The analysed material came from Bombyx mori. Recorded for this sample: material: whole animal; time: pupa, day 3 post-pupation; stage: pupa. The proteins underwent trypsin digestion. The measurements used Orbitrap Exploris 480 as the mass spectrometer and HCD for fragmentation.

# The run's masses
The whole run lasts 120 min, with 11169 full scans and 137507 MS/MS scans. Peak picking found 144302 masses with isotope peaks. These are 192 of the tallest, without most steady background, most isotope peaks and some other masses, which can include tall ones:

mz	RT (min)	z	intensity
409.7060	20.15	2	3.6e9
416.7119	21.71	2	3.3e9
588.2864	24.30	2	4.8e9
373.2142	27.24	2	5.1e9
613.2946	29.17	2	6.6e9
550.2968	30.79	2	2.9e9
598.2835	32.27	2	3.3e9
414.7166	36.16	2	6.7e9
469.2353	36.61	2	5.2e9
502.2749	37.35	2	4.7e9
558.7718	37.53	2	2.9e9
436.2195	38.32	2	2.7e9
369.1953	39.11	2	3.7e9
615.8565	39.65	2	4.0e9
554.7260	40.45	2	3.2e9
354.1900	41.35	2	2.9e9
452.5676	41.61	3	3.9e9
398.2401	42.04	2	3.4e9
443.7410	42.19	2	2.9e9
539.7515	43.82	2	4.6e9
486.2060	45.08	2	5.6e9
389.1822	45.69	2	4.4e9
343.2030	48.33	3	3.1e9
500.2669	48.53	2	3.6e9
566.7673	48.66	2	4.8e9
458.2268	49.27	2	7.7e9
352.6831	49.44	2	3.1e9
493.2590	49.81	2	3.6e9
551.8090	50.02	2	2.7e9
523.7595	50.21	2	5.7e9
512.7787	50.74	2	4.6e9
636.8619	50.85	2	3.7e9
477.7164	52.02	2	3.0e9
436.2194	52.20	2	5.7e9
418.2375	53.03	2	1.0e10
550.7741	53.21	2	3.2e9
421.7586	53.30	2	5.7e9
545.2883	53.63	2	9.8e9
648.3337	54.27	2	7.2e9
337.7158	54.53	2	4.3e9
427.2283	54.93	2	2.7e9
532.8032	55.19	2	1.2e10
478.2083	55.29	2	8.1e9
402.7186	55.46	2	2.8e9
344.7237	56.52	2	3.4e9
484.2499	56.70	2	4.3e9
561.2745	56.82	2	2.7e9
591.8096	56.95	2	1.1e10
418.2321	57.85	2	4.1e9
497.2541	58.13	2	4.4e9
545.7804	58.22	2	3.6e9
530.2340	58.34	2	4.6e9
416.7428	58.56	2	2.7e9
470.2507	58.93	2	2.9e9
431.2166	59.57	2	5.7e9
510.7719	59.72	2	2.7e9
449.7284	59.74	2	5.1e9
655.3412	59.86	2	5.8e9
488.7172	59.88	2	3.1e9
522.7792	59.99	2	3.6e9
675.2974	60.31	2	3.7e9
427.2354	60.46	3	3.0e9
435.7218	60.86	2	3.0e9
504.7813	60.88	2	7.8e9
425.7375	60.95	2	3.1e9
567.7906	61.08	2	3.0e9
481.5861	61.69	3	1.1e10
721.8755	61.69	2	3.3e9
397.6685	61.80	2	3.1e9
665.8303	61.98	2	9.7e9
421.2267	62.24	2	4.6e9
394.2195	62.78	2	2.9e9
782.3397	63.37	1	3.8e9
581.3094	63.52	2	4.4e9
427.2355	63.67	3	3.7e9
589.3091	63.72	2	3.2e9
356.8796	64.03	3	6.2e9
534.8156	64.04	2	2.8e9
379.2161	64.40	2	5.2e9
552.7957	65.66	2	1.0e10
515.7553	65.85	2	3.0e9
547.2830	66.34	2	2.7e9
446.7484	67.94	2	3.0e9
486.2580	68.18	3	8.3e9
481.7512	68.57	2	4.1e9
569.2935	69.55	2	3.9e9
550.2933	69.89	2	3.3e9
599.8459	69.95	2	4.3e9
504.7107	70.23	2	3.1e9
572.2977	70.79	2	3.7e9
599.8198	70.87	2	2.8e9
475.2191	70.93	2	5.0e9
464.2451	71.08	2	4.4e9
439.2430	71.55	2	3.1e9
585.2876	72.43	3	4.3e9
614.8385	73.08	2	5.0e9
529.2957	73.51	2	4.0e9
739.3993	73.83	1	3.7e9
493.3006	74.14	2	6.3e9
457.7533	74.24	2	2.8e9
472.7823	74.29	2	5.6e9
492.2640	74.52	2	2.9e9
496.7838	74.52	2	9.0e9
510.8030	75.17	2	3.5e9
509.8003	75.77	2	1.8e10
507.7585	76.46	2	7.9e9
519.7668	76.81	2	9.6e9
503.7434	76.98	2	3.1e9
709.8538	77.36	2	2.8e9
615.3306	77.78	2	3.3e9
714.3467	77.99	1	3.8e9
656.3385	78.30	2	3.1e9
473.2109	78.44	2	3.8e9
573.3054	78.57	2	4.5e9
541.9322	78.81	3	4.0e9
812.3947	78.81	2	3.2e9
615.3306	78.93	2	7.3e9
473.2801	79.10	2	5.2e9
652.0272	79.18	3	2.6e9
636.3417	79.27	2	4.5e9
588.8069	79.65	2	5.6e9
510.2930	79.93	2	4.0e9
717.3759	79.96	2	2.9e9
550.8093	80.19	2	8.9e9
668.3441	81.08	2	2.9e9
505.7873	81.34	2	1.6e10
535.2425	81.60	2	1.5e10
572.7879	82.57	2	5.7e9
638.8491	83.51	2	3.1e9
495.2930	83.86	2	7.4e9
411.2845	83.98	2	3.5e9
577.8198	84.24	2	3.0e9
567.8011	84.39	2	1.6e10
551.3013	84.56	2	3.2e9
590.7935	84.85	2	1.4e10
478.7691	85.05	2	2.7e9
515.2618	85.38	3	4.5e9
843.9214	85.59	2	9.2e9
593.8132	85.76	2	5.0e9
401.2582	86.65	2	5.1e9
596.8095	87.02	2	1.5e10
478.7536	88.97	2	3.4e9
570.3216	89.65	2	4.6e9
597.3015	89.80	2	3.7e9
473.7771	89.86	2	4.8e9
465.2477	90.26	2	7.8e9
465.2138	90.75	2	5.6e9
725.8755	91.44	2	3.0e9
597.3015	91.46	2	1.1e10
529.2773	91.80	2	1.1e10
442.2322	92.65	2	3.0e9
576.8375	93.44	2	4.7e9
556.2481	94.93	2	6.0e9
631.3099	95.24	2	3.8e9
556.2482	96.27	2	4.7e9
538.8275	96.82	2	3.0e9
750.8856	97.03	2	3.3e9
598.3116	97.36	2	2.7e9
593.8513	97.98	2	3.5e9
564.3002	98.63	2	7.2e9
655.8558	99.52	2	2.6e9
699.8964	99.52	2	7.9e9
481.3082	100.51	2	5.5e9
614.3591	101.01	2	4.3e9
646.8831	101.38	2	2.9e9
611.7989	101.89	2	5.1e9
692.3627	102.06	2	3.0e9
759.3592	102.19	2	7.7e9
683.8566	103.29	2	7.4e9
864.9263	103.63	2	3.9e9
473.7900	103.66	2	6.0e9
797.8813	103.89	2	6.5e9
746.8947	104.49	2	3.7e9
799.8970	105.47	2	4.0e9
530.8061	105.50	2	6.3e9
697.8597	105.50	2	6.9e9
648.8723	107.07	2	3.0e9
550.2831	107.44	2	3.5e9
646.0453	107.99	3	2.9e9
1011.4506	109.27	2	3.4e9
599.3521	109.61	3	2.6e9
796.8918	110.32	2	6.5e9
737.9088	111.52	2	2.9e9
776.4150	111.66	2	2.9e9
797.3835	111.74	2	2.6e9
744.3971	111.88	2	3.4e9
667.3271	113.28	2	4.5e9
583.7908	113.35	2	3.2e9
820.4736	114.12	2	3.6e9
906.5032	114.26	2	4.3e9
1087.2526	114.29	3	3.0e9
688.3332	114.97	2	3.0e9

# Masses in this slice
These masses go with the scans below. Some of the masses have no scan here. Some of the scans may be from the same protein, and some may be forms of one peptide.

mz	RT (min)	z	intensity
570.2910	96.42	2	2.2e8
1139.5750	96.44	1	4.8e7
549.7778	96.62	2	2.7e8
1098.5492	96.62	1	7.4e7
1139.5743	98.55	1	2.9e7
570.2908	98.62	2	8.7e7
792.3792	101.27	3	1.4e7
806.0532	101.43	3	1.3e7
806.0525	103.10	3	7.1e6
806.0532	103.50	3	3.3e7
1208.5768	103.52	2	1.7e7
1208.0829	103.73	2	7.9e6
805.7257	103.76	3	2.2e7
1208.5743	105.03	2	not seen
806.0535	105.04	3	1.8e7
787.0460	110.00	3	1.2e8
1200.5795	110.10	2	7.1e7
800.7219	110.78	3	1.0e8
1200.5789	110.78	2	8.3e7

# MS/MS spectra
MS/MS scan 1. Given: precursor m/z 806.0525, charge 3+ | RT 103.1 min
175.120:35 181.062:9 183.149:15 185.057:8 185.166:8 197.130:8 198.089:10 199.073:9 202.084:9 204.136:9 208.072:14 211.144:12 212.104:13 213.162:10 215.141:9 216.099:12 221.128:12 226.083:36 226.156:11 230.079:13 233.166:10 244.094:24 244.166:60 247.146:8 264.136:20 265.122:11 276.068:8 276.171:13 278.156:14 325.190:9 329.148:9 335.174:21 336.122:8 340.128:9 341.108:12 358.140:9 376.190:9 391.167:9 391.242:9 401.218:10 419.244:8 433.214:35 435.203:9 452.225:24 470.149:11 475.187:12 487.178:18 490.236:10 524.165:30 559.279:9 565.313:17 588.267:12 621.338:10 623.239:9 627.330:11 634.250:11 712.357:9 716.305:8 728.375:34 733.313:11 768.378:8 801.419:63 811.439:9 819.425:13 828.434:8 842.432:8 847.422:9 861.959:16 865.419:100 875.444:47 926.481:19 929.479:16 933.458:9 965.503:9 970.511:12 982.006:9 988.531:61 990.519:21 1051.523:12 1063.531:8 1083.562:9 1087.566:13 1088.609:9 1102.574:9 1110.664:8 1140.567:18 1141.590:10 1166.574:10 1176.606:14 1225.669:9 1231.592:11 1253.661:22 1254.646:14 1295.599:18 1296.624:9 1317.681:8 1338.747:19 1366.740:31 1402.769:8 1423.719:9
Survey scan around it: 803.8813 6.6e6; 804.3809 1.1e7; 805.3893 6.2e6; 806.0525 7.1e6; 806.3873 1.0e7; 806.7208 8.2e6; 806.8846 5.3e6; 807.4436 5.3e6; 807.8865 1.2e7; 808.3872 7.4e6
Fragment annotation: 278.156: y2+, 391.242: y3+, 621.338: y5+, 768.378: y6+, 865.419: y7+, 433.214: y7++, 1051.523: y9+, 1166.574: y10+, 1295.599: y11+, 1423.719: y12+, 712.357: y12++, 842.432: y14++, 965.503: y16++, 244.094: b2+, 358.140: b3+, 487.178: b4+, 634.250: b5+, 733.313: b6+, 847.422: y7-H2O+, 401.218: y7-CH4SO++, 1231.592: y11-CH4SO+, 226.083: b2-H2O+, 340.128: b3-H2O+, 341.108: b3-NH3+, 470.149: b4-NH3+, 716.305: b6-NH3+, 216.099: a2+, 376.190: internal EFV, 391.167: internal NEF, 475.187: internal PM(+15.99)TE, 490.236: internal NEFV
First choice: (+42.01)-NSNEFVIFKEDSVPM(+15.99)TEIMK [0.85]

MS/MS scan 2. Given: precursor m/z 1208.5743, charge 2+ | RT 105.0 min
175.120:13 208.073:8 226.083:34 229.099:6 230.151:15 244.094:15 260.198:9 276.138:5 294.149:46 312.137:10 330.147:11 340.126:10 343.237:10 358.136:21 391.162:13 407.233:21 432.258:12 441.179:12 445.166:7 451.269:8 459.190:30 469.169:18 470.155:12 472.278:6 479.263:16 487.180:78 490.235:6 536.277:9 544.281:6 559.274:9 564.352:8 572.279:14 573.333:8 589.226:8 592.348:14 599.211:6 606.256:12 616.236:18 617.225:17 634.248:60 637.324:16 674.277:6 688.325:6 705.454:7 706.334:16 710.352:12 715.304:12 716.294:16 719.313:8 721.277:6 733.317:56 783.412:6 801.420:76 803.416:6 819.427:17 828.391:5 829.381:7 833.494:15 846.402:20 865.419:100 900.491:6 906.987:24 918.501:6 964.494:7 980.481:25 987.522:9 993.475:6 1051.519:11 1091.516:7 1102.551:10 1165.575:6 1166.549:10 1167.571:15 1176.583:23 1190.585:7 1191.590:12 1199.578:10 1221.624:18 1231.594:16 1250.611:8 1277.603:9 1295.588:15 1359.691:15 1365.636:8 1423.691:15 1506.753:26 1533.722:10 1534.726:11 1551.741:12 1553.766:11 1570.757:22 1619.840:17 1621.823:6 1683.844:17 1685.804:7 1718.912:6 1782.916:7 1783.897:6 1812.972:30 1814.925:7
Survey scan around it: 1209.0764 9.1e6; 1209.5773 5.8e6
Fragment annotation: 294.149: y2+, 407.233: y3+, 536.277: y4+, 637.324: y5+, 865.419: y7+, 964.494: y8+, 1051.519: y9+, 1166.549: y10+, 1295.588: y11+, 1423.691: y12+, 1570.757: y13+, 1683.844: y14+, 1782.916: y15+, 244.094: b2+, 358.136: b3+, 487.180: b4+, 634.248: b5+, 733.317: b6+, 846.402: b7+, 993.475: b8+, 1250.611: b10+, 1365.636: b11+, 1551.741: b13+, 230.151: y2-CH4SO+, 276.138: y2-H2O+, 343.237: y3-CH4SO+, 472.278: y4-CH4SO+, 801.420: y7-CH4SO+, 900.491: y8-CH4SO+, 987.522: y9-CH4SO+, 1102.551: y10-CH4SO+, 1231.594: y11-CH4SO+, 1359.691: y12-CH4SO+, 1506.753: y13-CH4SO+, 1619.840: y14-CH4SO+, 1718.912: y15-CH4SO+, 226.083: b2-H2O+, 340.126: b3-H2O+, 469.169: b4-H2O+, 470.155: b4-NH3+, 616.236: b5-H2O+, 617.225: b5-NH3+, 715.304: b6-H2O+, 716.294: b6-NH3+, 828.391: b7-H2O+, 829.381: b7-NH3+, 1533.722: b13-H2O+, 606.256: a5+, 1176.583: p-CH4SO++, 1199.578: p-H2O++, 312.137: internal PMT-H2O, 330.147: internal PMT, 391.162: internal NEF, 459.190: internal PMTE, 572.279: internal PMTEI, 719.313: internal PMTEIM(+15.99), 1534.726: b13-H2O+ isotope
First choice: (+42.01)-NSNEFVIFKEDSVPMTEIM(+15.99)K [0.45]

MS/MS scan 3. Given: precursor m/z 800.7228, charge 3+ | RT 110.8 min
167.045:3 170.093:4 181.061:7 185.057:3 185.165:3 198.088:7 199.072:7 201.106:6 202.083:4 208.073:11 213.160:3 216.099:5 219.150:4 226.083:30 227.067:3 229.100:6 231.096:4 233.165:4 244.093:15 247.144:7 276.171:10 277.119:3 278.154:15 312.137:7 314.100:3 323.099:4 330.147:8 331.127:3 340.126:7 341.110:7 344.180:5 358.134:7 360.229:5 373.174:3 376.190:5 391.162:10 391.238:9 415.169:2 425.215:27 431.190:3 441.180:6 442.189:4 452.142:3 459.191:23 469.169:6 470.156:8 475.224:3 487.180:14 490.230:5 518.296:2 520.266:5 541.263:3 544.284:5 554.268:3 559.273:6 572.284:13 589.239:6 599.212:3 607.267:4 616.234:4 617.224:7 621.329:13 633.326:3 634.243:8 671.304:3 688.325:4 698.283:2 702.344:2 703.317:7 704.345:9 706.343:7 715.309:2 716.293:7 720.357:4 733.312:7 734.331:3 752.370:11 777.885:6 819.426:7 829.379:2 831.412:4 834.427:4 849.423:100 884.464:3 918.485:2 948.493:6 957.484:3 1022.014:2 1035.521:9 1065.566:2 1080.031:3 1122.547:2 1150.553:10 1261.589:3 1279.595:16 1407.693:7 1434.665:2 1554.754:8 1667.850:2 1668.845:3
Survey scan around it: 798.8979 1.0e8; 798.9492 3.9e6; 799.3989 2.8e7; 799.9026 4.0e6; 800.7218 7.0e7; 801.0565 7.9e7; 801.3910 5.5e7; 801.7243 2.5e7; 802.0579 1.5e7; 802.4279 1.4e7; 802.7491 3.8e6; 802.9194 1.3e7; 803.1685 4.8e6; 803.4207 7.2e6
Relative to scan 1, the neutral mass is about 15.99 Da lighter. The peaks in common include that scan's b2+, b3+, b4+, b5+, b6+, y2+, y3+ and y5+. Moved by the same mass, divided by the ion's charge: scan 1's y7+ to 849.423, y7++ to 425.215, y9+ to 1035.521, y11+ to 1279.595, y14++ to 834.427.
Fragment annotation: 278.154: y2+, 391.238: y3+, 621.329: y5+, 752.370: y6+, 849.423: y7+, 425.215: y7++, 948.493: y8+, 1035.521: y9+, 1150.553: y10+, 1279.595: y11+, 1407.693: y12+, 704.345: y12++, 1554.754: y13+, 777.885: y13++, 1667.850: y14+, 834.427: y14++, 957.484: y16++, 1022.014: y17++, 1122.547: y19++, 244.093: b2+, 358.134: b3+, 487.180: b4+, 634.243: b5+, 733.312: b6+, 831.412: y7-H2O+, 1261.589: y11-H2O+, 226.083: b2-H2O+, 227.067: b2-NH3+, 340.126: b3-H2O+, 341.110: b3-NH3+, 469.169: b4-H2O+, 470.156: b4-NH3+, 616.234: b5-H2O+, 617.224: b5-NH3+, 715.309: b6-H2O+, 716.293: b6-NH3+, 829.379: b7-NH3+, 1434.665: b12-H2O+, 216.099: a2+, 330.147: a3+, 185.165: internal VI-CO, 201.106: internal PM-CO, 202.083: internal SN, 213.160: internal VI, 219.150: internal FV-CO, 229.100: internal PM, 231.096: internal TE, 247.144: internal FV, 276.171: internal FK, 277.119: internal EF, 331.127: internal SNE, 344.180: internal TEI, 360.229: internal FVI, 373.174: internal KED, 376.190: internal EFV, 391.162: internal NEF, 459.191: internal PMTE, 475.224: internal MTEI, 490.230: internal NEFV, 518.296: internal IFKE, 703.317: internal PMTEIM, 1668.845: y14+ isotope
First choice: (+42.01)-NSNEFVIFKEDSVPMTEIMK [0.75]

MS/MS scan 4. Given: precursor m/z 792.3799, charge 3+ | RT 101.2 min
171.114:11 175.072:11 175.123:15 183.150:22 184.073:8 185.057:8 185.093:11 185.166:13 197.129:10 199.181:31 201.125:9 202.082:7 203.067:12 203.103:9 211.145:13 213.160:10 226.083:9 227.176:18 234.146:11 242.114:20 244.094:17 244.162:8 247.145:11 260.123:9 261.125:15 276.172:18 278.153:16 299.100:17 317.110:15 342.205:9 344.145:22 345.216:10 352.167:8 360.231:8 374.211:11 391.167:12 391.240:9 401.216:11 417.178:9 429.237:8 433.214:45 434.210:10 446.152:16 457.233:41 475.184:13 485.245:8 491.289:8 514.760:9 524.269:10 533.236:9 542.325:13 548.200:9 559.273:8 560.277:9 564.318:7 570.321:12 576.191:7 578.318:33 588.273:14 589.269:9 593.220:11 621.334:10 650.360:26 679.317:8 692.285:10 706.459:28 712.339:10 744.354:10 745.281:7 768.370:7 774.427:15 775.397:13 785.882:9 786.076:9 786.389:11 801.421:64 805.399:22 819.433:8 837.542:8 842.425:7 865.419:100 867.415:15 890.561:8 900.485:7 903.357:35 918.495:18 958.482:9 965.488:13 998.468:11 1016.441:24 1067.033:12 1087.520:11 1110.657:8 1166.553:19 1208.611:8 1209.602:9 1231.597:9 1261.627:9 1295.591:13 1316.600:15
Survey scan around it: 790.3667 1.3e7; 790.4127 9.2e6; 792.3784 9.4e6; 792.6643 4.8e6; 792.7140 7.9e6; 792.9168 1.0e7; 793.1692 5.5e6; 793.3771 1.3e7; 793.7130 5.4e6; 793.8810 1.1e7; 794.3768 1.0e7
Against scan 1, this peptide measures about 41.02 Da lighter. The peaks in common include scan 1's y5+, y6+, y7+, y7++, y10+, y11+, y14++ and y16++. Shifted by that mass: scan 1's b4+ to 446.152, b5+ to 593.220, b6+ to 692.285.
Fragment annotation: 278.153: y2+, 391.240: y3+, 621.334: y5+, 768.370: y6+, 865.419: y7+, 433.214: y7++, 1166.553: y10+, 1295.591: y11+, 712.339: y12++, 785.882: y13++, 842.425: y14++, 965.488: y16++, 1087.520: y18++, 202.082: b2+, 317.110: b3+, 446.152: b4+, 593.220: b5+, 692.285: b6+, 1209.602: b10+, 261.125: y2-NH3+, 374.211: y3-NH3+, 801.421: y7-CH4SO+, 401.216: y7-CH4SO++, 900.485: y8-CH4SO+, 1231.597: y11-CH4SO+, 184.073: b2-H2O+, 185.057: b2-NH3+, 299.100: b3-H2O+, 576.191: b5-NH3+, 360.231: internal FVI, 475.184: internal PM(+15.99)TE, 588.273: internal PM(+15.99)TEI, 786.389: y13++ isotope
First choice: NSN(+0.98)EFVIFKEDSVPM(+15.99)TEIMK [0.80]; or N(+0.98)SNEFVIFKEDSVPM(+15.99)TEIMK [0.20]
The peaks do not settle the modification site.

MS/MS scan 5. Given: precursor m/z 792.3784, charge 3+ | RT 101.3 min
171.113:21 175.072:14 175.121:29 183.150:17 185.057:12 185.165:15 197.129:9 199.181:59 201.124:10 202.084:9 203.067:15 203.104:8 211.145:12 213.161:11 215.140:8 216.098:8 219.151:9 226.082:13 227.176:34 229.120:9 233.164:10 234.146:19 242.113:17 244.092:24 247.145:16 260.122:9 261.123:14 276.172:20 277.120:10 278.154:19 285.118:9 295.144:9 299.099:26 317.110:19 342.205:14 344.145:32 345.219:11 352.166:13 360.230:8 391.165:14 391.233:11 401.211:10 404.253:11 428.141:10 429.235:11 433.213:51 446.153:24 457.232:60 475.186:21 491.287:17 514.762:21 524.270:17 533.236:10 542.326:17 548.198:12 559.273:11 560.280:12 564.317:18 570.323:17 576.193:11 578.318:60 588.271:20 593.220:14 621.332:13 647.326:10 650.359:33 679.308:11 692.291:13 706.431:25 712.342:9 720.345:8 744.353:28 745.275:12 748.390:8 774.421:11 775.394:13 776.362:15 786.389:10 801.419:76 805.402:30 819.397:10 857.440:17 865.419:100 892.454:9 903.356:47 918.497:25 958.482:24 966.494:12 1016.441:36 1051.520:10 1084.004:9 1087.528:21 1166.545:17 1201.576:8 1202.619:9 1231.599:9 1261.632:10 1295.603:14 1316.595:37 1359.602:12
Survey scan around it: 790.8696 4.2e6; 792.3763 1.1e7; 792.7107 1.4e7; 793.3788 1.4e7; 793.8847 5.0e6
Against scan 1, this peptide measures about 41.02 Da lighter. Shared peaks include that scan's y2+, y3+, y5+, y7+, y7++, y9+, y11+ and y12++. Shifted by that mass: scan 1's b3+ to 317.110, b4+ to 446.153, b5+ to 593.220, b6+ to 692.291.
Fragment annotation: 278.154: y2+, 391.233: y3+, 621.332: y5+, 865.419: y7+, 433.213: y7++, 1051.520: y9+, 1166.545: y10+, 1295.603: y11+, 712.342: y12++, 1087.528: y18++, 202.084: b2+, 317.110: b3+, 446.153: b4+, 593.220: b5+, 692.291: b6+, 801.419: y7-CH4SO+, 401.211: y7-CH4SO++, 1231.599: y11-CH4SO+, 185.057: b2-NH3+, 299.099: b3-H2O+, 428.141: b4-H2O+, 576.193: b5-NH3+, 360.230: internal FVI, 475.186: internal PM(+15.99)TE, 588.271: internal PM(+15.99)TEI
First choice: NSN(+0.98)EFVIFKEDSVPM(+15.99)TEIMK [0.75]; or N(+0.98)SNEFVIFKEDSVPM(+15.99)TEIMK [0.20]
The peaks do not settle the modification site.

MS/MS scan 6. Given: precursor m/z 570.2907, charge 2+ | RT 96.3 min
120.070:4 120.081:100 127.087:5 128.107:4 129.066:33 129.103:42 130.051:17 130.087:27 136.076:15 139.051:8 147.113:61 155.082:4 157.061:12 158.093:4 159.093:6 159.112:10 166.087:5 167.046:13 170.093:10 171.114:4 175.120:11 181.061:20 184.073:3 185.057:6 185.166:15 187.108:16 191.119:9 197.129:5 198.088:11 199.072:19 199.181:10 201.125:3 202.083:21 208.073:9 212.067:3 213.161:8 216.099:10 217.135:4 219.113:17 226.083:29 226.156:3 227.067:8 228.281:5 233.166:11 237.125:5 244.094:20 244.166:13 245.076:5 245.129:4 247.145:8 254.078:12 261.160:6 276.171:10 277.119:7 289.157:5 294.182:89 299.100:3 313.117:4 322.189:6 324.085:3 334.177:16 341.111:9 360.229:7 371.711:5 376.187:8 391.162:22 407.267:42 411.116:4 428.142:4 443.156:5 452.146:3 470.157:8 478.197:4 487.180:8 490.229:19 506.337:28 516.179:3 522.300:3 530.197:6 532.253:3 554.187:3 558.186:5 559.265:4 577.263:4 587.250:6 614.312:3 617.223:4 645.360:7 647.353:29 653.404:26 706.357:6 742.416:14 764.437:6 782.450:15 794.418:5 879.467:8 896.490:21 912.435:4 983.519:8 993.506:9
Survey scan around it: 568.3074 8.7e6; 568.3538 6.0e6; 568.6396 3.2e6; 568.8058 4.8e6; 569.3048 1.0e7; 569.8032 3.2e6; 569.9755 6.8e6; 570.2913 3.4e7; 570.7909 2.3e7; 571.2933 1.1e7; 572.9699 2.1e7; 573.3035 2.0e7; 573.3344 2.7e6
Fragment annotation: 147.113: y1+, 294.182: y2+, 407.267: y3+, 506.337: y4+, 653.404: y5+, 782.450: y6+, 896.490: y7+, 983.519: y8+, 157.061: b1+, 244.094: b2+, 487.180: b4+, 129.103: y1-H2O+, 130.087: y1-NH3+, 276.171: y2-H2O+, 764.437: y6-H2O+, 879.467: y7-NH3+, 226.083: b2-H2O+, 227.067: b2-NH3+, 341.111: b3-NH3+, 470.157: b4-NH3+, 617.223: b5-NH3+, 129.066: a1+, 216.099: a2+, 184.073: internal SN-H2O, 185.166: internal VI-CO, 202.083: internal SN, 213.161: internal VI, 233.166: internal IF-CO, 247.145: internal FV, 261.160: internal IF, 277.119: internal EF, 360.229: internal FVI, 376.187: internal EFV, 391.162: internal NEF, 478.197: internal SNEF, 490.229: internal NEFV, 120.081: Imm-F
First choice: (+42.01)-NSNEFVIFK [0.85]

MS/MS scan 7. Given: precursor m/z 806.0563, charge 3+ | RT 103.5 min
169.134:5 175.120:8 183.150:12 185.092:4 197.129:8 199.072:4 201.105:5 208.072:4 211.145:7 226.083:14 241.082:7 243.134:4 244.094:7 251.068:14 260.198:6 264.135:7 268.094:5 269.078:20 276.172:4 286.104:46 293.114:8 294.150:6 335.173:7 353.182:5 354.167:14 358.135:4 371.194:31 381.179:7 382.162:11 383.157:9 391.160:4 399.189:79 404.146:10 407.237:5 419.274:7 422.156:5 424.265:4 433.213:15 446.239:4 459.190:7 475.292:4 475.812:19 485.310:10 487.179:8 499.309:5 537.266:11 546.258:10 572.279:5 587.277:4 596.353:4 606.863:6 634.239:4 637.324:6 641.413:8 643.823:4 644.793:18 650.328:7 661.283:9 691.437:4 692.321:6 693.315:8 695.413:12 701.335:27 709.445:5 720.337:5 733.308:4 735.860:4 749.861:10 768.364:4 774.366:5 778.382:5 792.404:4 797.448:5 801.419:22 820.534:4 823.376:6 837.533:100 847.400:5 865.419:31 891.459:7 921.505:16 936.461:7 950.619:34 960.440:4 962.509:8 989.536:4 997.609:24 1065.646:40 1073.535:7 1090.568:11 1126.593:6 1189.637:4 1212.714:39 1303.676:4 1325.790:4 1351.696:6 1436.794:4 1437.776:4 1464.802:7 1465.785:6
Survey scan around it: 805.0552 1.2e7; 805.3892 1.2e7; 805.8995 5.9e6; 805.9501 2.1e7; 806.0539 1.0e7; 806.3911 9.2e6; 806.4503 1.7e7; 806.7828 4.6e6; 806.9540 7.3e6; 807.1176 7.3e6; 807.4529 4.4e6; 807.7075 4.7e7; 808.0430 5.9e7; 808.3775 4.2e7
Fragment annotation: 294.150: y2+, 407.237: y3+, 637.324: y5+, 768.364: y6+, 865.419: y7+, 433.213: y7++, 244.094: b2+, 358.135: b3+, 487.179: b4+, 634.239: b5+, 733.308: b6+, 801.419: y7-CH4SO+, 847.400: y7-H2O+, 226.083: b2-H2O+
First choice: (+42.01)-NSNEFVIFKEDSVPMTEIM(+15.99)K [0.40]

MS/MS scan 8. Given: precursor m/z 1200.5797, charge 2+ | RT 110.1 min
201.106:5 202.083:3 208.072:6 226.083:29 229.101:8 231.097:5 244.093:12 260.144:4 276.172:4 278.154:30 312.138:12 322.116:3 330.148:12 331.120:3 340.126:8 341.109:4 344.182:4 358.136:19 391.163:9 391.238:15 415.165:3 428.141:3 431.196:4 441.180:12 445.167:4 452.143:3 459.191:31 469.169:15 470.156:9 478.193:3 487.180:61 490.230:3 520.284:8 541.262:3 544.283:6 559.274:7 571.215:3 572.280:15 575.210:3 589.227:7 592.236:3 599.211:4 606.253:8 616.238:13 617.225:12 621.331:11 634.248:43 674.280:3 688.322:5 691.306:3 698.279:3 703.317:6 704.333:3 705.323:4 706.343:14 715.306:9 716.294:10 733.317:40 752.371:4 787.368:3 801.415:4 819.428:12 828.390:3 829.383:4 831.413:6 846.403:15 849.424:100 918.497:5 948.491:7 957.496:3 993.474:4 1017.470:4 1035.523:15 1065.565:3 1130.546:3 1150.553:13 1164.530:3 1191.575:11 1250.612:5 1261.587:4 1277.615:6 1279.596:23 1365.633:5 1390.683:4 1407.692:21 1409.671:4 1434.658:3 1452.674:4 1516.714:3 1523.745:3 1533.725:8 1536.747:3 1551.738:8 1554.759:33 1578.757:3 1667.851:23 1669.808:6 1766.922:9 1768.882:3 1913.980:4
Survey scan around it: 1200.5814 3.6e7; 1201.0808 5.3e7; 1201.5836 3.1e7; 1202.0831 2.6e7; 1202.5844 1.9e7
Against scan 1, the neutral mass is about 15.99 Da lighter. Shared peaks include that scan's b2+, b3+, b4+, b5+, b6+, y2+, y3+ and y5+. Moved by the same mass, divided by the ion's charge: scan 1's y6+ to 752.371, y7+ to 849.424, y9+ to 1035.523, y11+ to 1279.596, y16++ to 957.496.
Fragment annotation: 278.154: y2+, 391.238: y3+, 520.284: y4+, 621.331: y5+, 752.371: y6+, 849.424: y7+, 948.491: y8+, 1035.523: y9+, 1150.553: y10+, 1279.596: y11+, 1407.692: y12+, 1554.759: y13+, 1667.851: y14+, 1766.922: y15+, 1913.980: y16+, 957.496: y16++, 244.093: b2+, 358.136: b3+, 487.180: b4+, 634.248: b5+, 733.317: b6+, 846.403: b7+, 993.474: b8+, 1250.612: b10+, 1365.633: b11+, 1452.674: b12+, 1551.738: b13+, 260.144: y2-H2O+, 831.413: y7-H2O+, 1261.587: y11-H2O+, 1536.747: y13-H2O+, 226.083: b2-H2O+, 340.126: b3-H2O+, 341.109: b3-NH3+, 469.169: b4-H2O+, 470.156: b4-NH3+, 616.238: b5-H2O+, 617.225: b5-NH3+, 715.306: b6-H2O+, 716.294: b6-NH3+, 828.390: b7-H2O+, 829.383: b7-NH3+, 1434.658: b12-H2O+, 1533.725: b13-H2O+, 606.253: a5+, 705.323: a6+, 1523.745: a13+, 1191.575: p-H2O++, 201.106: internal PM-CO, 202.083: internal SN, 229.101: internal PM, 231.097: internal TE, 276.172: internal FK, 312.138: internal PMT-H2O, 330.148: internal PMT, 344.182: internal TEI, 391.163: internal NEF, 459.191: internal PMTE, 478.193: internal SNEF, 490.230: internal NEFV, 572.280: internal PMTEI, 703.317: internal PMTEIM
First choice: (+42.01)-NSNEFVIFKEDSVPMTEIMK [0.70]

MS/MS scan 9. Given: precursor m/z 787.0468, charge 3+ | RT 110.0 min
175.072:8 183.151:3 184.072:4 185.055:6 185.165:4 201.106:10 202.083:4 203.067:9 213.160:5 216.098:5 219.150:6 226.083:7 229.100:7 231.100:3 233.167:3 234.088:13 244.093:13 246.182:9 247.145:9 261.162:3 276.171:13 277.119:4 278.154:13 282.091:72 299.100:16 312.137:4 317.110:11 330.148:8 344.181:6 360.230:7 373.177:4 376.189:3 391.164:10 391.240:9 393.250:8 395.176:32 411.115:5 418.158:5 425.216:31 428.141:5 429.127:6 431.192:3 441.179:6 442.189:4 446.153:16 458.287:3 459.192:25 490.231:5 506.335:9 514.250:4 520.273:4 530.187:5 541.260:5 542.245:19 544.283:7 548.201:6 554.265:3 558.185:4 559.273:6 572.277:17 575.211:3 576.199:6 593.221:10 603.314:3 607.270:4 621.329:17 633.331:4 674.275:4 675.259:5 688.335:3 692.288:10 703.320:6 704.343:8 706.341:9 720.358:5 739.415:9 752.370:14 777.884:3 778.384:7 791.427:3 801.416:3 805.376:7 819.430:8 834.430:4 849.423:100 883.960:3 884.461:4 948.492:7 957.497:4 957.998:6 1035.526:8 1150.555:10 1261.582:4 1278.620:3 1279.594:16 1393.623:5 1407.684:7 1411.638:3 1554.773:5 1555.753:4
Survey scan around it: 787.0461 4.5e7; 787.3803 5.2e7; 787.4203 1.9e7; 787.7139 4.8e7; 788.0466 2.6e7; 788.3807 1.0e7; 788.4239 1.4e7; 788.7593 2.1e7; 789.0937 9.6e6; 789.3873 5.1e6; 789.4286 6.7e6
Against scan 1, this peptide measures about 57.02 Da lighter. Recurring here: scan 1's y2+, y3+ and y5+.
Fragment annotation: 278.154: y2+, 391.240: y3+, 621.329: y5+, 752.370: y6+, 849.423: y7+, 425.216: y7++, 948.492: y8+, 1035.526: y9+, 1150.555: y10+, 1279.594: y11+, 1407.684: y12+, 704.343: y12++, 777.884: y13++, 834.430: y14++, 883.960: y15++, 957.497: y16++, 202.083: b2+, 317.110: b3+, 446.153: b4+, 593.221: b5+, 692.288: b6+, 805.376: b7+, 1411.638: b12+, 603.314: y5-H2O+, 1261.582: y11-H2O+, 184.072: b2-H2O+, 185.055: b2-NH3+, 299.100: b3-H2O+, 428.141: b4-H2O+, 429.127: b4-NH3+, 575.211: b5-H2O+, 576.199: b5-NH3+, 674.275: b6-H2O+, 675.259: b6-NH3+, 1393.623: b12-H2O+, 418.158: a4+, 175.072: internal SN(+0.98)-CO, 185.165: internal VI-CO, 201.106: internal PM-CO, 203.067: internal SN(+0.98), 213.160: internal VI, 219.150: internal FV-CO, 229.100: internal PM, 231.100: internal TE, 233.167: internal IF-CO, 247.145: internal FV, 261.162: internal IF, 276.171: internal FK, 277.119: internal EF, 312.137: internal PMT-H2O, 330.148: internal PMT, 344.181: internal TEI, 360.230: internal FVI, 376.189: internal EFV, 459.192: internal PMTE, 572.277: internal PMTEI, 703.320: internal PMTEIM, 884.461: y15++ isotope, 957.998: y16++ isotope
First choice: NSN(+0.98)EFVIFKEDSVPMTEIMK [0.70]; or N(+0.98)SNEFVIFKEDSVPMTEIMK [0.25]
The peaks do not settle the modification site.

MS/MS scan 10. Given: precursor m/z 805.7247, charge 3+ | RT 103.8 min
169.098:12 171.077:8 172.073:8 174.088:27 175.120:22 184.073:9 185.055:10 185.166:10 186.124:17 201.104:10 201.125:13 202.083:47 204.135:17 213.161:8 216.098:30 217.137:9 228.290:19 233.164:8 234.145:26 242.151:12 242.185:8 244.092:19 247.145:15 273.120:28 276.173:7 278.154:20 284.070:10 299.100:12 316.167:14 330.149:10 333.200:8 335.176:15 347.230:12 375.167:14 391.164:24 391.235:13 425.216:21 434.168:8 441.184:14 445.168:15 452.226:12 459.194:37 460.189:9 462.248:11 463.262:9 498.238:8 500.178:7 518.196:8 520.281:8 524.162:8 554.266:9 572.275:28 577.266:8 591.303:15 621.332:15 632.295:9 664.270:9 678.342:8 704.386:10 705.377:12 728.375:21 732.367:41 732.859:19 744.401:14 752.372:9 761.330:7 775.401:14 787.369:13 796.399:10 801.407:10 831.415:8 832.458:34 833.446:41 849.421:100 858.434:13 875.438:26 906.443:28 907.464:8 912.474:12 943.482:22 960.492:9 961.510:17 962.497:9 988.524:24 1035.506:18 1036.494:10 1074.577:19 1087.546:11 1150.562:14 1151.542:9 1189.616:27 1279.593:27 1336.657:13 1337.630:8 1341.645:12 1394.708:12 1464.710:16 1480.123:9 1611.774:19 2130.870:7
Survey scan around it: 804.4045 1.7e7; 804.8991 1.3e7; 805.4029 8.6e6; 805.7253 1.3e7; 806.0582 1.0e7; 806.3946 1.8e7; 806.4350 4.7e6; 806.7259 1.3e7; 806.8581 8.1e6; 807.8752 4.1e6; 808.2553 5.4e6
Relative to scan 1, this peptide measures about 0.98 Da lighter. The peaks in common include scan 1's y2+, y3+ and y5+.
Fragment annotation: 278.154: y2+, 391.235: y3+, 520.281: y4+, 621.332: y5+, 752.372: y6+, 849.421: y7+, 425.216: y7++, 1150.562: y10+, 1279.593: y11+, 1464.710: y12+, 732.859: y12++, 1611.774: y13+, 912.474: y15++, 202.083: b2+, 445.168: b4+, 831.415: y7-H2O+, 184.073: b2-H2O+, 185.055: b2-NH3+, 299.100: b3-NH3+, 787.369: b7-NH3+, 174.088: a2+, 330.149: internal PMT, 391.164: internal NEF, 459.194: internal PMTE, 572.275: internal PMTEI, 577.266: internal FK(+57.02)ED
First choice: NSNEFVIFK(+57.02)EDSVPMTEIMK [0.90]

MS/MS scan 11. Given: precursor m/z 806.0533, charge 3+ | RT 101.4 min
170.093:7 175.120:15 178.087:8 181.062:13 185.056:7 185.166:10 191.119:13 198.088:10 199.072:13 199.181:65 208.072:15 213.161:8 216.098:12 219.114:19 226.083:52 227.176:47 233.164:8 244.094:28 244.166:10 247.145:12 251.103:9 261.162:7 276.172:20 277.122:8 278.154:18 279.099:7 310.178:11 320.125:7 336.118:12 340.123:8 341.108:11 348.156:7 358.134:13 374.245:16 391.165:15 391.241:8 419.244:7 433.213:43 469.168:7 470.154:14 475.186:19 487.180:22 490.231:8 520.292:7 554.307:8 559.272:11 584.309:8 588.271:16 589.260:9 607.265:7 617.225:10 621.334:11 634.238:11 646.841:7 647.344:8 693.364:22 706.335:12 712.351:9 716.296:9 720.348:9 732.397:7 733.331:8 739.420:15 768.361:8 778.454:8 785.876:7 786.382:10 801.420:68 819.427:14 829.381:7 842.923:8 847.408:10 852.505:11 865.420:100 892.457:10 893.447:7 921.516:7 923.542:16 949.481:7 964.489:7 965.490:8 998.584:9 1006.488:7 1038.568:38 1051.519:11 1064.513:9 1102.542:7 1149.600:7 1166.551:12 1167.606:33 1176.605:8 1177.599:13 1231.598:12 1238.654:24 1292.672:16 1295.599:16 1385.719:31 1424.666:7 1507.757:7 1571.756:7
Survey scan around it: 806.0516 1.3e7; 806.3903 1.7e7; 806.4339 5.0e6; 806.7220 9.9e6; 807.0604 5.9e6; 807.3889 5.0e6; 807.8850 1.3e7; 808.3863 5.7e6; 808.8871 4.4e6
The same precursor as scan 1, but 2 min earlier. The peaks in common include scan 1's y6+, y7+, y7++, y9+, y10+, y11+, y12++ and y16++.
Fragment annotation: 278.154: y2+, 391.241: y3+, 621.334: y5+, 768.361: y6+, 865.420: y7+, 433.213: y7++, 964.489: y8+, 1051.519: y9+, 1166.551: y10+, 1295.599: y11+, 712.351: y12++, 785.876: y13++, 965.490: y16++, 244.094: b2+, 358.134: b3+, 487.180: b4+, 634.238: b5+, 801.420: y7-CH4SO+, 847.408: y7-H2O+, 1102.542: y10-CH4SO+, 1231.598: y11-CH4SO+, 226.083: b2-H2O+, 340.123: b3-H2O+, 341.108: b3-NH3+, 469.168: b4-H2O+, 470.154: b4-NH3+, 617.225: b5-NH3+, 716.296: b6-NH3+, 829.381: b7-NH3+, 216.098: a2+, 391.165: internal NEF, 475.186: internal PM(+15.99)TE, 490.231: internal NEFV, 588.271: internal PM(+15.99)TEI, 786.382: y13++ isotope
First choice: (+42.01)-NSNEFVIFKEDSVPM(+15.99)TEIMK [0.65]

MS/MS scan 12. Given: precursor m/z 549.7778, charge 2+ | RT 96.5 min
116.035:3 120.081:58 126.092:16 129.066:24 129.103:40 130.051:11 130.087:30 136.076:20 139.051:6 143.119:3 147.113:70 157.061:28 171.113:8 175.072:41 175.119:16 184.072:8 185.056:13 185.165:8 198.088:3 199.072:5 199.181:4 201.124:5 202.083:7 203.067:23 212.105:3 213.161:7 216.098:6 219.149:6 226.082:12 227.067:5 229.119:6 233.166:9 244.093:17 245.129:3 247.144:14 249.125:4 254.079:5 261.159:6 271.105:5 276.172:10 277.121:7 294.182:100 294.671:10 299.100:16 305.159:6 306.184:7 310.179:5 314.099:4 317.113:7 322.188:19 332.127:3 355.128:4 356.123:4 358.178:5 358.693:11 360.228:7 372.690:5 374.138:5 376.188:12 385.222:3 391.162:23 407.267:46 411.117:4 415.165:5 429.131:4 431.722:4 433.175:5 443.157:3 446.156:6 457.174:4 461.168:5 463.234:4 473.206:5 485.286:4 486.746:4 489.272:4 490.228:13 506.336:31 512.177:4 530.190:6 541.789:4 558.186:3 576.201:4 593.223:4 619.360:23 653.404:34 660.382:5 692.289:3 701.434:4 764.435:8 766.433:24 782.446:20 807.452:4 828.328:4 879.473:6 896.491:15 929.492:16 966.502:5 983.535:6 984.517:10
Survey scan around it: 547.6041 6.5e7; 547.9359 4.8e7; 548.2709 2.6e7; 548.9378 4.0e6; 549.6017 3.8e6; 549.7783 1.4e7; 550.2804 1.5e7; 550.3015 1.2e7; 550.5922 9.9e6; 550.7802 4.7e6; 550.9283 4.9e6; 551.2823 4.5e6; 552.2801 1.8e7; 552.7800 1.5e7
Compared with scan 6, this peptide measures about 41.03 Da lighter. Shared peaks include that scan's y1+, y2+, y3+, y4+, y5+, y6+, y7+ and y8+. Shifted by that mass: scan 6's b2+ to 203.067, b4+ to 446.156.
Fragment annotation: 147.113: y1+, 294.182: y2+, 407.267: y3+, 506.336: y4+, 653.404: y5+, 782.446: y6+, 896.491: y7+, 983.535: y8+, 203.067: b2+, 317.113: b3+, 446.156: b4+, 593.223: b5+, 692.289: b6+, 129.103: y1-H2O+, 130.087: y1-NH3+, 276.172: y2-H2O+, 764.435: y6-H2O+, 879.473: y7-NH3+, 966.502: y8-NH3+, 185.056: b2-H2O+, 299.100: b3-H2O+, 429.131: b4-NH3+, 576.201: b5-NH3+, 175.072: a2+, 184.072: internal SN-H2O, 185.165: internal VI-CO, 202.083: internal SN, 213.161: internal VI, 216.098: internal NE-CO, 219.149: internal FV-CO, 226.082: internal NE-H2O, 233.166: internal IF-CO, 244.093: internal NE, 247.144: internal FV, 249.125: internal EF-CO, 261.159: internal IF, 277.121: internal EF, 358.178: internal EFV-H2O, 360.228: internal FVI, 376.188: internal EFV, 391.162: internal NEF, 489.272: internal EFVI, 490.228: internal NEFV, 120.081: Imm-F
First choice: N(+0.98)SNEFVIFK [0.95]

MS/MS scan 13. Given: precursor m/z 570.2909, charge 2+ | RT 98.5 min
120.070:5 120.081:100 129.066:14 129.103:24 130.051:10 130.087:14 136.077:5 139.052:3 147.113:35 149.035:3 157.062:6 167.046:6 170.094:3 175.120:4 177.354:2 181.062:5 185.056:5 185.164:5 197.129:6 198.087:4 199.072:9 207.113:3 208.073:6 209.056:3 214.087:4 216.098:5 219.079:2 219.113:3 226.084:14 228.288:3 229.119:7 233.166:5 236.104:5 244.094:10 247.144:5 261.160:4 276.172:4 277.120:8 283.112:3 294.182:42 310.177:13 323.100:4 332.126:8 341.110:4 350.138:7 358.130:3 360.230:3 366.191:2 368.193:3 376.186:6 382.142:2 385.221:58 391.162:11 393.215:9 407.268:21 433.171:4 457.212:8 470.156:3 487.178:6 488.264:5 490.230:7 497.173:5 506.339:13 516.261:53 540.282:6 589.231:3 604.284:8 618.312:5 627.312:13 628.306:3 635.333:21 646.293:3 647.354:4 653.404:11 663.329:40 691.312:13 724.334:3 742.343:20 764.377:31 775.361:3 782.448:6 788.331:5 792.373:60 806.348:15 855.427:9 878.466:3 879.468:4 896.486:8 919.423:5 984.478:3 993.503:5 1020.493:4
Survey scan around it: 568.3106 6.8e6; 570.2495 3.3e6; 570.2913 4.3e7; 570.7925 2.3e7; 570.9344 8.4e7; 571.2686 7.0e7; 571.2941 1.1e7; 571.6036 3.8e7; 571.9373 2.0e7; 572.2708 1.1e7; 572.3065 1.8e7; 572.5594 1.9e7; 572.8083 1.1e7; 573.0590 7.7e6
Same precursor as scan 6, but 2 min later. The peaks in common include scan 6's b4+, y1+, y2+, y3+, y4+, y5+, y6+ and y7+.
Fragment annotation: 147.113: y1+, 294.182: y2+, 407.268: y3+, 506.339: y4+, 653.404: y5+, 782.448: y6+, 896.486: y7+, 157.062: b1+, 244.094: b2+, 487.178: b4+, 129.103: y1-H2O+, 130.087: y1-NH3+, 276.172: y2-H2O+, 879.468: y7-NH3+, 226.084: b2-H2O+, 341.110: b3-NH3+, 470.156: b4-NH3+, 129.066: a1+, 216.098: a2+, 360.230: internal FVI, 376.186: internal EFV, 391.162: internal NEF, 490.230: internal NEFV, 120.081: Imm-F
First choice: (+42.01)-NSNEFVIFK [0.90]

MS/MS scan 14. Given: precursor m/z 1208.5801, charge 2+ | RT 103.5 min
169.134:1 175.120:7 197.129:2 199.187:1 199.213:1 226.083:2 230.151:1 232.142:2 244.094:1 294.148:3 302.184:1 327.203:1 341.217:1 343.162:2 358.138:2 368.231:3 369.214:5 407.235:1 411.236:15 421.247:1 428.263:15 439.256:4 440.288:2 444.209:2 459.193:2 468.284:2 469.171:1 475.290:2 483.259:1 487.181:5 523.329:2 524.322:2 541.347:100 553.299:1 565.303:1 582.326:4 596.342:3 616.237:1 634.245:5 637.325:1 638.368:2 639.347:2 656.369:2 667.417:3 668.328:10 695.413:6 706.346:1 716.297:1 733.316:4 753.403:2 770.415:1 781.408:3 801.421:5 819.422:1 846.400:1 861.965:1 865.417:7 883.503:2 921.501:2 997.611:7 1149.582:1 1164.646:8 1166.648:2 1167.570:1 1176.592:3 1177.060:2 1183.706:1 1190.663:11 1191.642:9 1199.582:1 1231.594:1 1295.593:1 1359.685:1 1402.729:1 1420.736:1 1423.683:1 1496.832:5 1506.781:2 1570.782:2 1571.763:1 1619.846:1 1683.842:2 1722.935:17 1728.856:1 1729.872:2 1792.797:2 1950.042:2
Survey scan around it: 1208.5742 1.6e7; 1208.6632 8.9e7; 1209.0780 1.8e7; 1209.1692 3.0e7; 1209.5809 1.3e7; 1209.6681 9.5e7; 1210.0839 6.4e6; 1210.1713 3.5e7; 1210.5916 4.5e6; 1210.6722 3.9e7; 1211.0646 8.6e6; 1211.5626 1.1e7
Fragment annotation: 294.148: y2+, 407.235: y3+, 637.325: y5+, 865.417: y7+, 1295.593: y11+, 1423.683: y12+, 1683.842: y14+, 244.094: b2+, 358.138: b3+, 487.181: b4+, 634.245: b5+, 733.316: b6+, 846.400: b7+, 230.151: y2-CH4SO+, 801.421: y7-CH4SO+, 1231.594: y11-CH4SO+, 1359.685: y12-CH4SO+, 1619.846: y14-CH4SO+, 226.083: b2-H2O+, 469.171: b4-H2O+, 616.237: b5-H2O+, 716.297: b6-NH3+, 1199.582: p-H2O++
First choice: (+42.01)-NSNEFVIFKEDSVPMTEIM(+15.99)K [0.40]

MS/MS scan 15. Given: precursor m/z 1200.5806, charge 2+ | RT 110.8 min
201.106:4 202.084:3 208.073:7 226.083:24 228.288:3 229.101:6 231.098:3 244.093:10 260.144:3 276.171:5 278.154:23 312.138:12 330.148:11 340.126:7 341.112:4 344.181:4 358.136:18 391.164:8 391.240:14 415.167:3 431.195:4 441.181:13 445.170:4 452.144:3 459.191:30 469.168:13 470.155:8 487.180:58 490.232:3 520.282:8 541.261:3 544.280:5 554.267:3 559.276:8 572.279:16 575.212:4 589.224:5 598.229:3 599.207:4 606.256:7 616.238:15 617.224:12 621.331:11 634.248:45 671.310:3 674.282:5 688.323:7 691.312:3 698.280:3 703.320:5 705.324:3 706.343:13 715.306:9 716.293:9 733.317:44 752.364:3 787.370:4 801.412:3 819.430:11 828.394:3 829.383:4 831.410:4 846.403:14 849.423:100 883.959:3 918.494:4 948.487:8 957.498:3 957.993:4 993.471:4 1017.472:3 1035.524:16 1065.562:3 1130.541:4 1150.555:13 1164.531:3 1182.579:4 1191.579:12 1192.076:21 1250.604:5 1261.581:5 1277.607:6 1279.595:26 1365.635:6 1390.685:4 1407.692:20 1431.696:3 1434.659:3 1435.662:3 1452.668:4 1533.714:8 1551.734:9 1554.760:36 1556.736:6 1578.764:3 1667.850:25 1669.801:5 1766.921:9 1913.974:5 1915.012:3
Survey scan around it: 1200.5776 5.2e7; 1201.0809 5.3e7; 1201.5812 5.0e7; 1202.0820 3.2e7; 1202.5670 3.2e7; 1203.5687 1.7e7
Against scan 10, the neutral mass is about 15.01 Da lighter. Shared peaks include scan 10's y2+, y3+, y4+, y5+, y6+, y7+, y10+ and y11+.
Fragment annotation: 278.154: y2+, 391.240: y3+, 520.282: y4+, 621.331: y5+, 752.364: y6+, 849.423: y7+, 948.487: y8+, 1035.524: y9+, 1150.555: y10+, 1279.595: y11+, 1407.692: y12+, 1554.760: y13+, 1667.850: y14+, 1766.921: y15+, 883.959: y15++, 1913.974: y16+, 957.498: y16++, 244.093: b2+, 358.136: b3+, 487.180: b4+, 634.248: b5+, 733.317: b6+, 846.403: b7+, 993.471: b8+, 1250.604: b10+, 1365.635: b11+, 1452.668: b12+, 1551.734: b13+, 260.144: y2-H2O+, 831.410: y7-H2O+, 1261.581: y11-H2O+, 226.083: b2-H2O+, 340.126: b3-H2O+, 341.112: b3-NH3+, 469.168: b4-H2O+, 470.155: b4-NH3+, 616.238: b5-H2O+, 617.224: b5-NH3+, 715.306: b6-H2O+, 716.293: b6-NH3+, 828.394: b7-H2O+, 829.383: b7-NH3+, 1434.659: b12-H2O+, 1533.714: b13-H2O+, 606.256: a5+, 705.324: a6+, 1191.579: p-H2O++, 1192.076: p-NH3++, 201.106: internal PM-CO, 202.084: internal SN, 229.101: internal PM, 231.098: internal TE, 276.171: internal FK, 312.138: internal PMT-H2O, 330.148: internal PMT, 344.181: internal TEI, 391.164: internal NEF, 459.191: internal PMTE, 490.232: internal NEFV, 572.279: internal PMTEI, 703.320: internal PMTEIM, 957.993: y16++ isotope, 1435.662: b12-H2O+ isotope
First choice: (+42.01)-NSNEFVIFKEDSVPMTEIMK [0.65]

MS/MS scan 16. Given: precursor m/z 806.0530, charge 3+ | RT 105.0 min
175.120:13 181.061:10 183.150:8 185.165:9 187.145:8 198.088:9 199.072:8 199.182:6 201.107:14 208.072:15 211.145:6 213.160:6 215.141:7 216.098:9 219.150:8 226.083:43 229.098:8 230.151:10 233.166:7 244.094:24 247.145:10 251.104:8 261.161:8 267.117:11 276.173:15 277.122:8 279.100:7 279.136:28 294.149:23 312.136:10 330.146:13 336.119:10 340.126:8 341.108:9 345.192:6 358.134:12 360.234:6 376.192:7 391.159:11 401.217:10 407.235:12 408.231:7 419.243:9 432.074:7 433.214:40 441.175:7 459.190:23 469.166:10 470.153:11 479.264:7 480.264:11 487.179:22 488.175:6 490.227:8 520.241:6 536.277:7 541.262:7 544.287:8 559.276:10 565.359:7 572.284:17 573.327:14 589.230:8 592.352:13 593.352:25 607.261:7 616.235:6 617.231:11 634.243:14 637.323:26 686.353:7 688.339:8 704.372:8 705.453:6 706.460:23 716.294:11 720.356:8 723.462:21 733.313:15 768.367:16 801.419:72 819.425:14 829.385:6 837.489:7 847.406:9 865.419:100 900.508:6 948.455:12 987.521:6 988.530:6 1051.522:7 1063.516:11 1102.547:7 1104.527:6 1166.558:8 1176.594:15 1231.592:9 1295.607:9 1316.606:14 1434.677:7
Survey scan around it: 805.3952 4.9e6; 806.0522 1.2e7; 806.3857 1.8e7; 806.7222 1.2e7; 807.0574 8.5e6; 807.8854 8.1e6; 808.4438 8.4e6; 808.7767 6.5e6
The same precursor as scan 1, but 2 min later. A modification may sit on another residue here, which would move the fragments between the two sites. The peaks in common include scan 1's b4+, b5+, b6+, y6+, y7+, y7++, y9+ and y10+.
Fragment annotation: 294.149: y2+, 407.235: y3+, 536.277: y4+, 637.323: y5+, 768.367: y6+, 865.419: y7+, 433.214: y7++, 1051.522: y9+, 1166.558: y10+, 244.094: b2+, 358.134: b3+, 487.179: b4+, 634.243: b5+, 733.313: b6+, 230.151: y2-CH4SO+, 277.122: y2-NH3+, 573.327: y5-CH4SO+, 704.372: y6-CH4SO+, 801.419: y7-CH4SO+, 847.406: y7-H2O+, 401.217: y7-CH4SO++, 987.521: y9-CH4SO+, 1102.547: y10-CH4SO+, 1231.592: y11-CH4SO+, 226.083: b2-H2O+, 340.126: b3-H2O+, 341.108: b3-NH3+, 469.166: b4-H2O+, 470.153: b4-NH3+, 616.235: b5-H2O+, 716.294: b6-NH3+, 829.385: b7-NH3+, 216.098: a2+, 330.146: a3+, 459.190: internal PMTE, 520.241: internal FKED, 988.530: y9-CH4SO+ isotope
First choice: (+42.01)-NSNEFVIFKEDSVPMTEIM(+15.99)K [0.85]

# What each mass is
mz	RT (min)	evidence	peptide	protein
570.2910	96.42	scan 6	(+42.01)-NSNEFVIFK	SP2
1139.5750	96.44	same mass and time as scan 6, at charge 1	(+42.01)-NSNEFVIFK	SP2
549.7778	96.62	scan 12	N(+0.98)SNEFVIFK	SP2
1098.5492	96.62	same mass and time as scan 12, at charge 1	N(+0.98)SNEFVIFK	SP2
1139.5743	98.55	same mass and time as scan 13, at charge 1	(+42.01)-NSNEFVIFK	SP2
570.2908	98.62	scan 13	(+42.01)-NSNEFVIFK	SP2
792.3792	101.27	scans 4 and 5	NSN(+0.98)EFVIFKEDSVPM(+15.99)TEIMK (site uncertain)	SP2
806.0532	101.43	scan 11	(+42.01)-NSNEFVIFKEDSVPM(+15.99)TEIMK (uncertain)	SP2, if the peptide is right
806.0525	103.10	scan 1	(+42.01)-NSNEFVIFKEDSVPM(+15.99)TEIMK	SP2
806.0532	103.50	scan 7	(+42.01)-NSNEFVIFKEDSVPMTEIM(+15.99)K (only a guess)	SP2, if the peptide is right
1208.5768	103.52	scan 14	(+42.01)-NSNEFVIFKEDSVPMTEIM(+15.99)K (only a guess)	SP2, if the peptide is right
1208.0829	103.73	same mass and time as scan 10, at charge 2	NSNEFVIFK(+57.02)EDSVPMTEIMK	SP2
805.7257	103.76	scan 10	NSNEFVIFK(+57.02)EDSVPMTEIMK	SP2
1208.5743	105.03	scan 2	(+42.01)-NSNEFVIFKEDSVPMTEIM(+15.99)K (only a guess)	SP2, if the peptide is right
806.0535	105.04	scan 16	(+42.01)-NSNEFVIFKEDSVPMTEIM(+15.99)K	SP2
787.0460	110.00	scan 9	NSN(+0.98)EFVIFKEDSVPMTEIMK (site uncertain)	SP2
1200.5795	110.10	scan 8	(+42.01)-NSNEFVIFKEDSVPMTEIMK (uncertain)	SP2, if the peptide is right
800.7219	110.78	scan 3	(+42.01)-NSNEFVIFKEDSVPMTEIMK (uncertain)	SP2, if the peptide is right
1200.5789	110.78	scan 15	(+42.01)-NSNEFVIFKEDSVPMTEIMK (uncertain)	SP2, if the peptide is right

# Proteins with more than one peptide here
- Scans 1, 4, 5, 6, 9, 10, 12, 13 and 16: 2 peptides of Sex-specific storage-protein 2 (SP2, P20613). These scans cover residues 569-588 of its 704 residues. Scans 2, 3, 7, 8, 11, 14 and 15 may belong here too.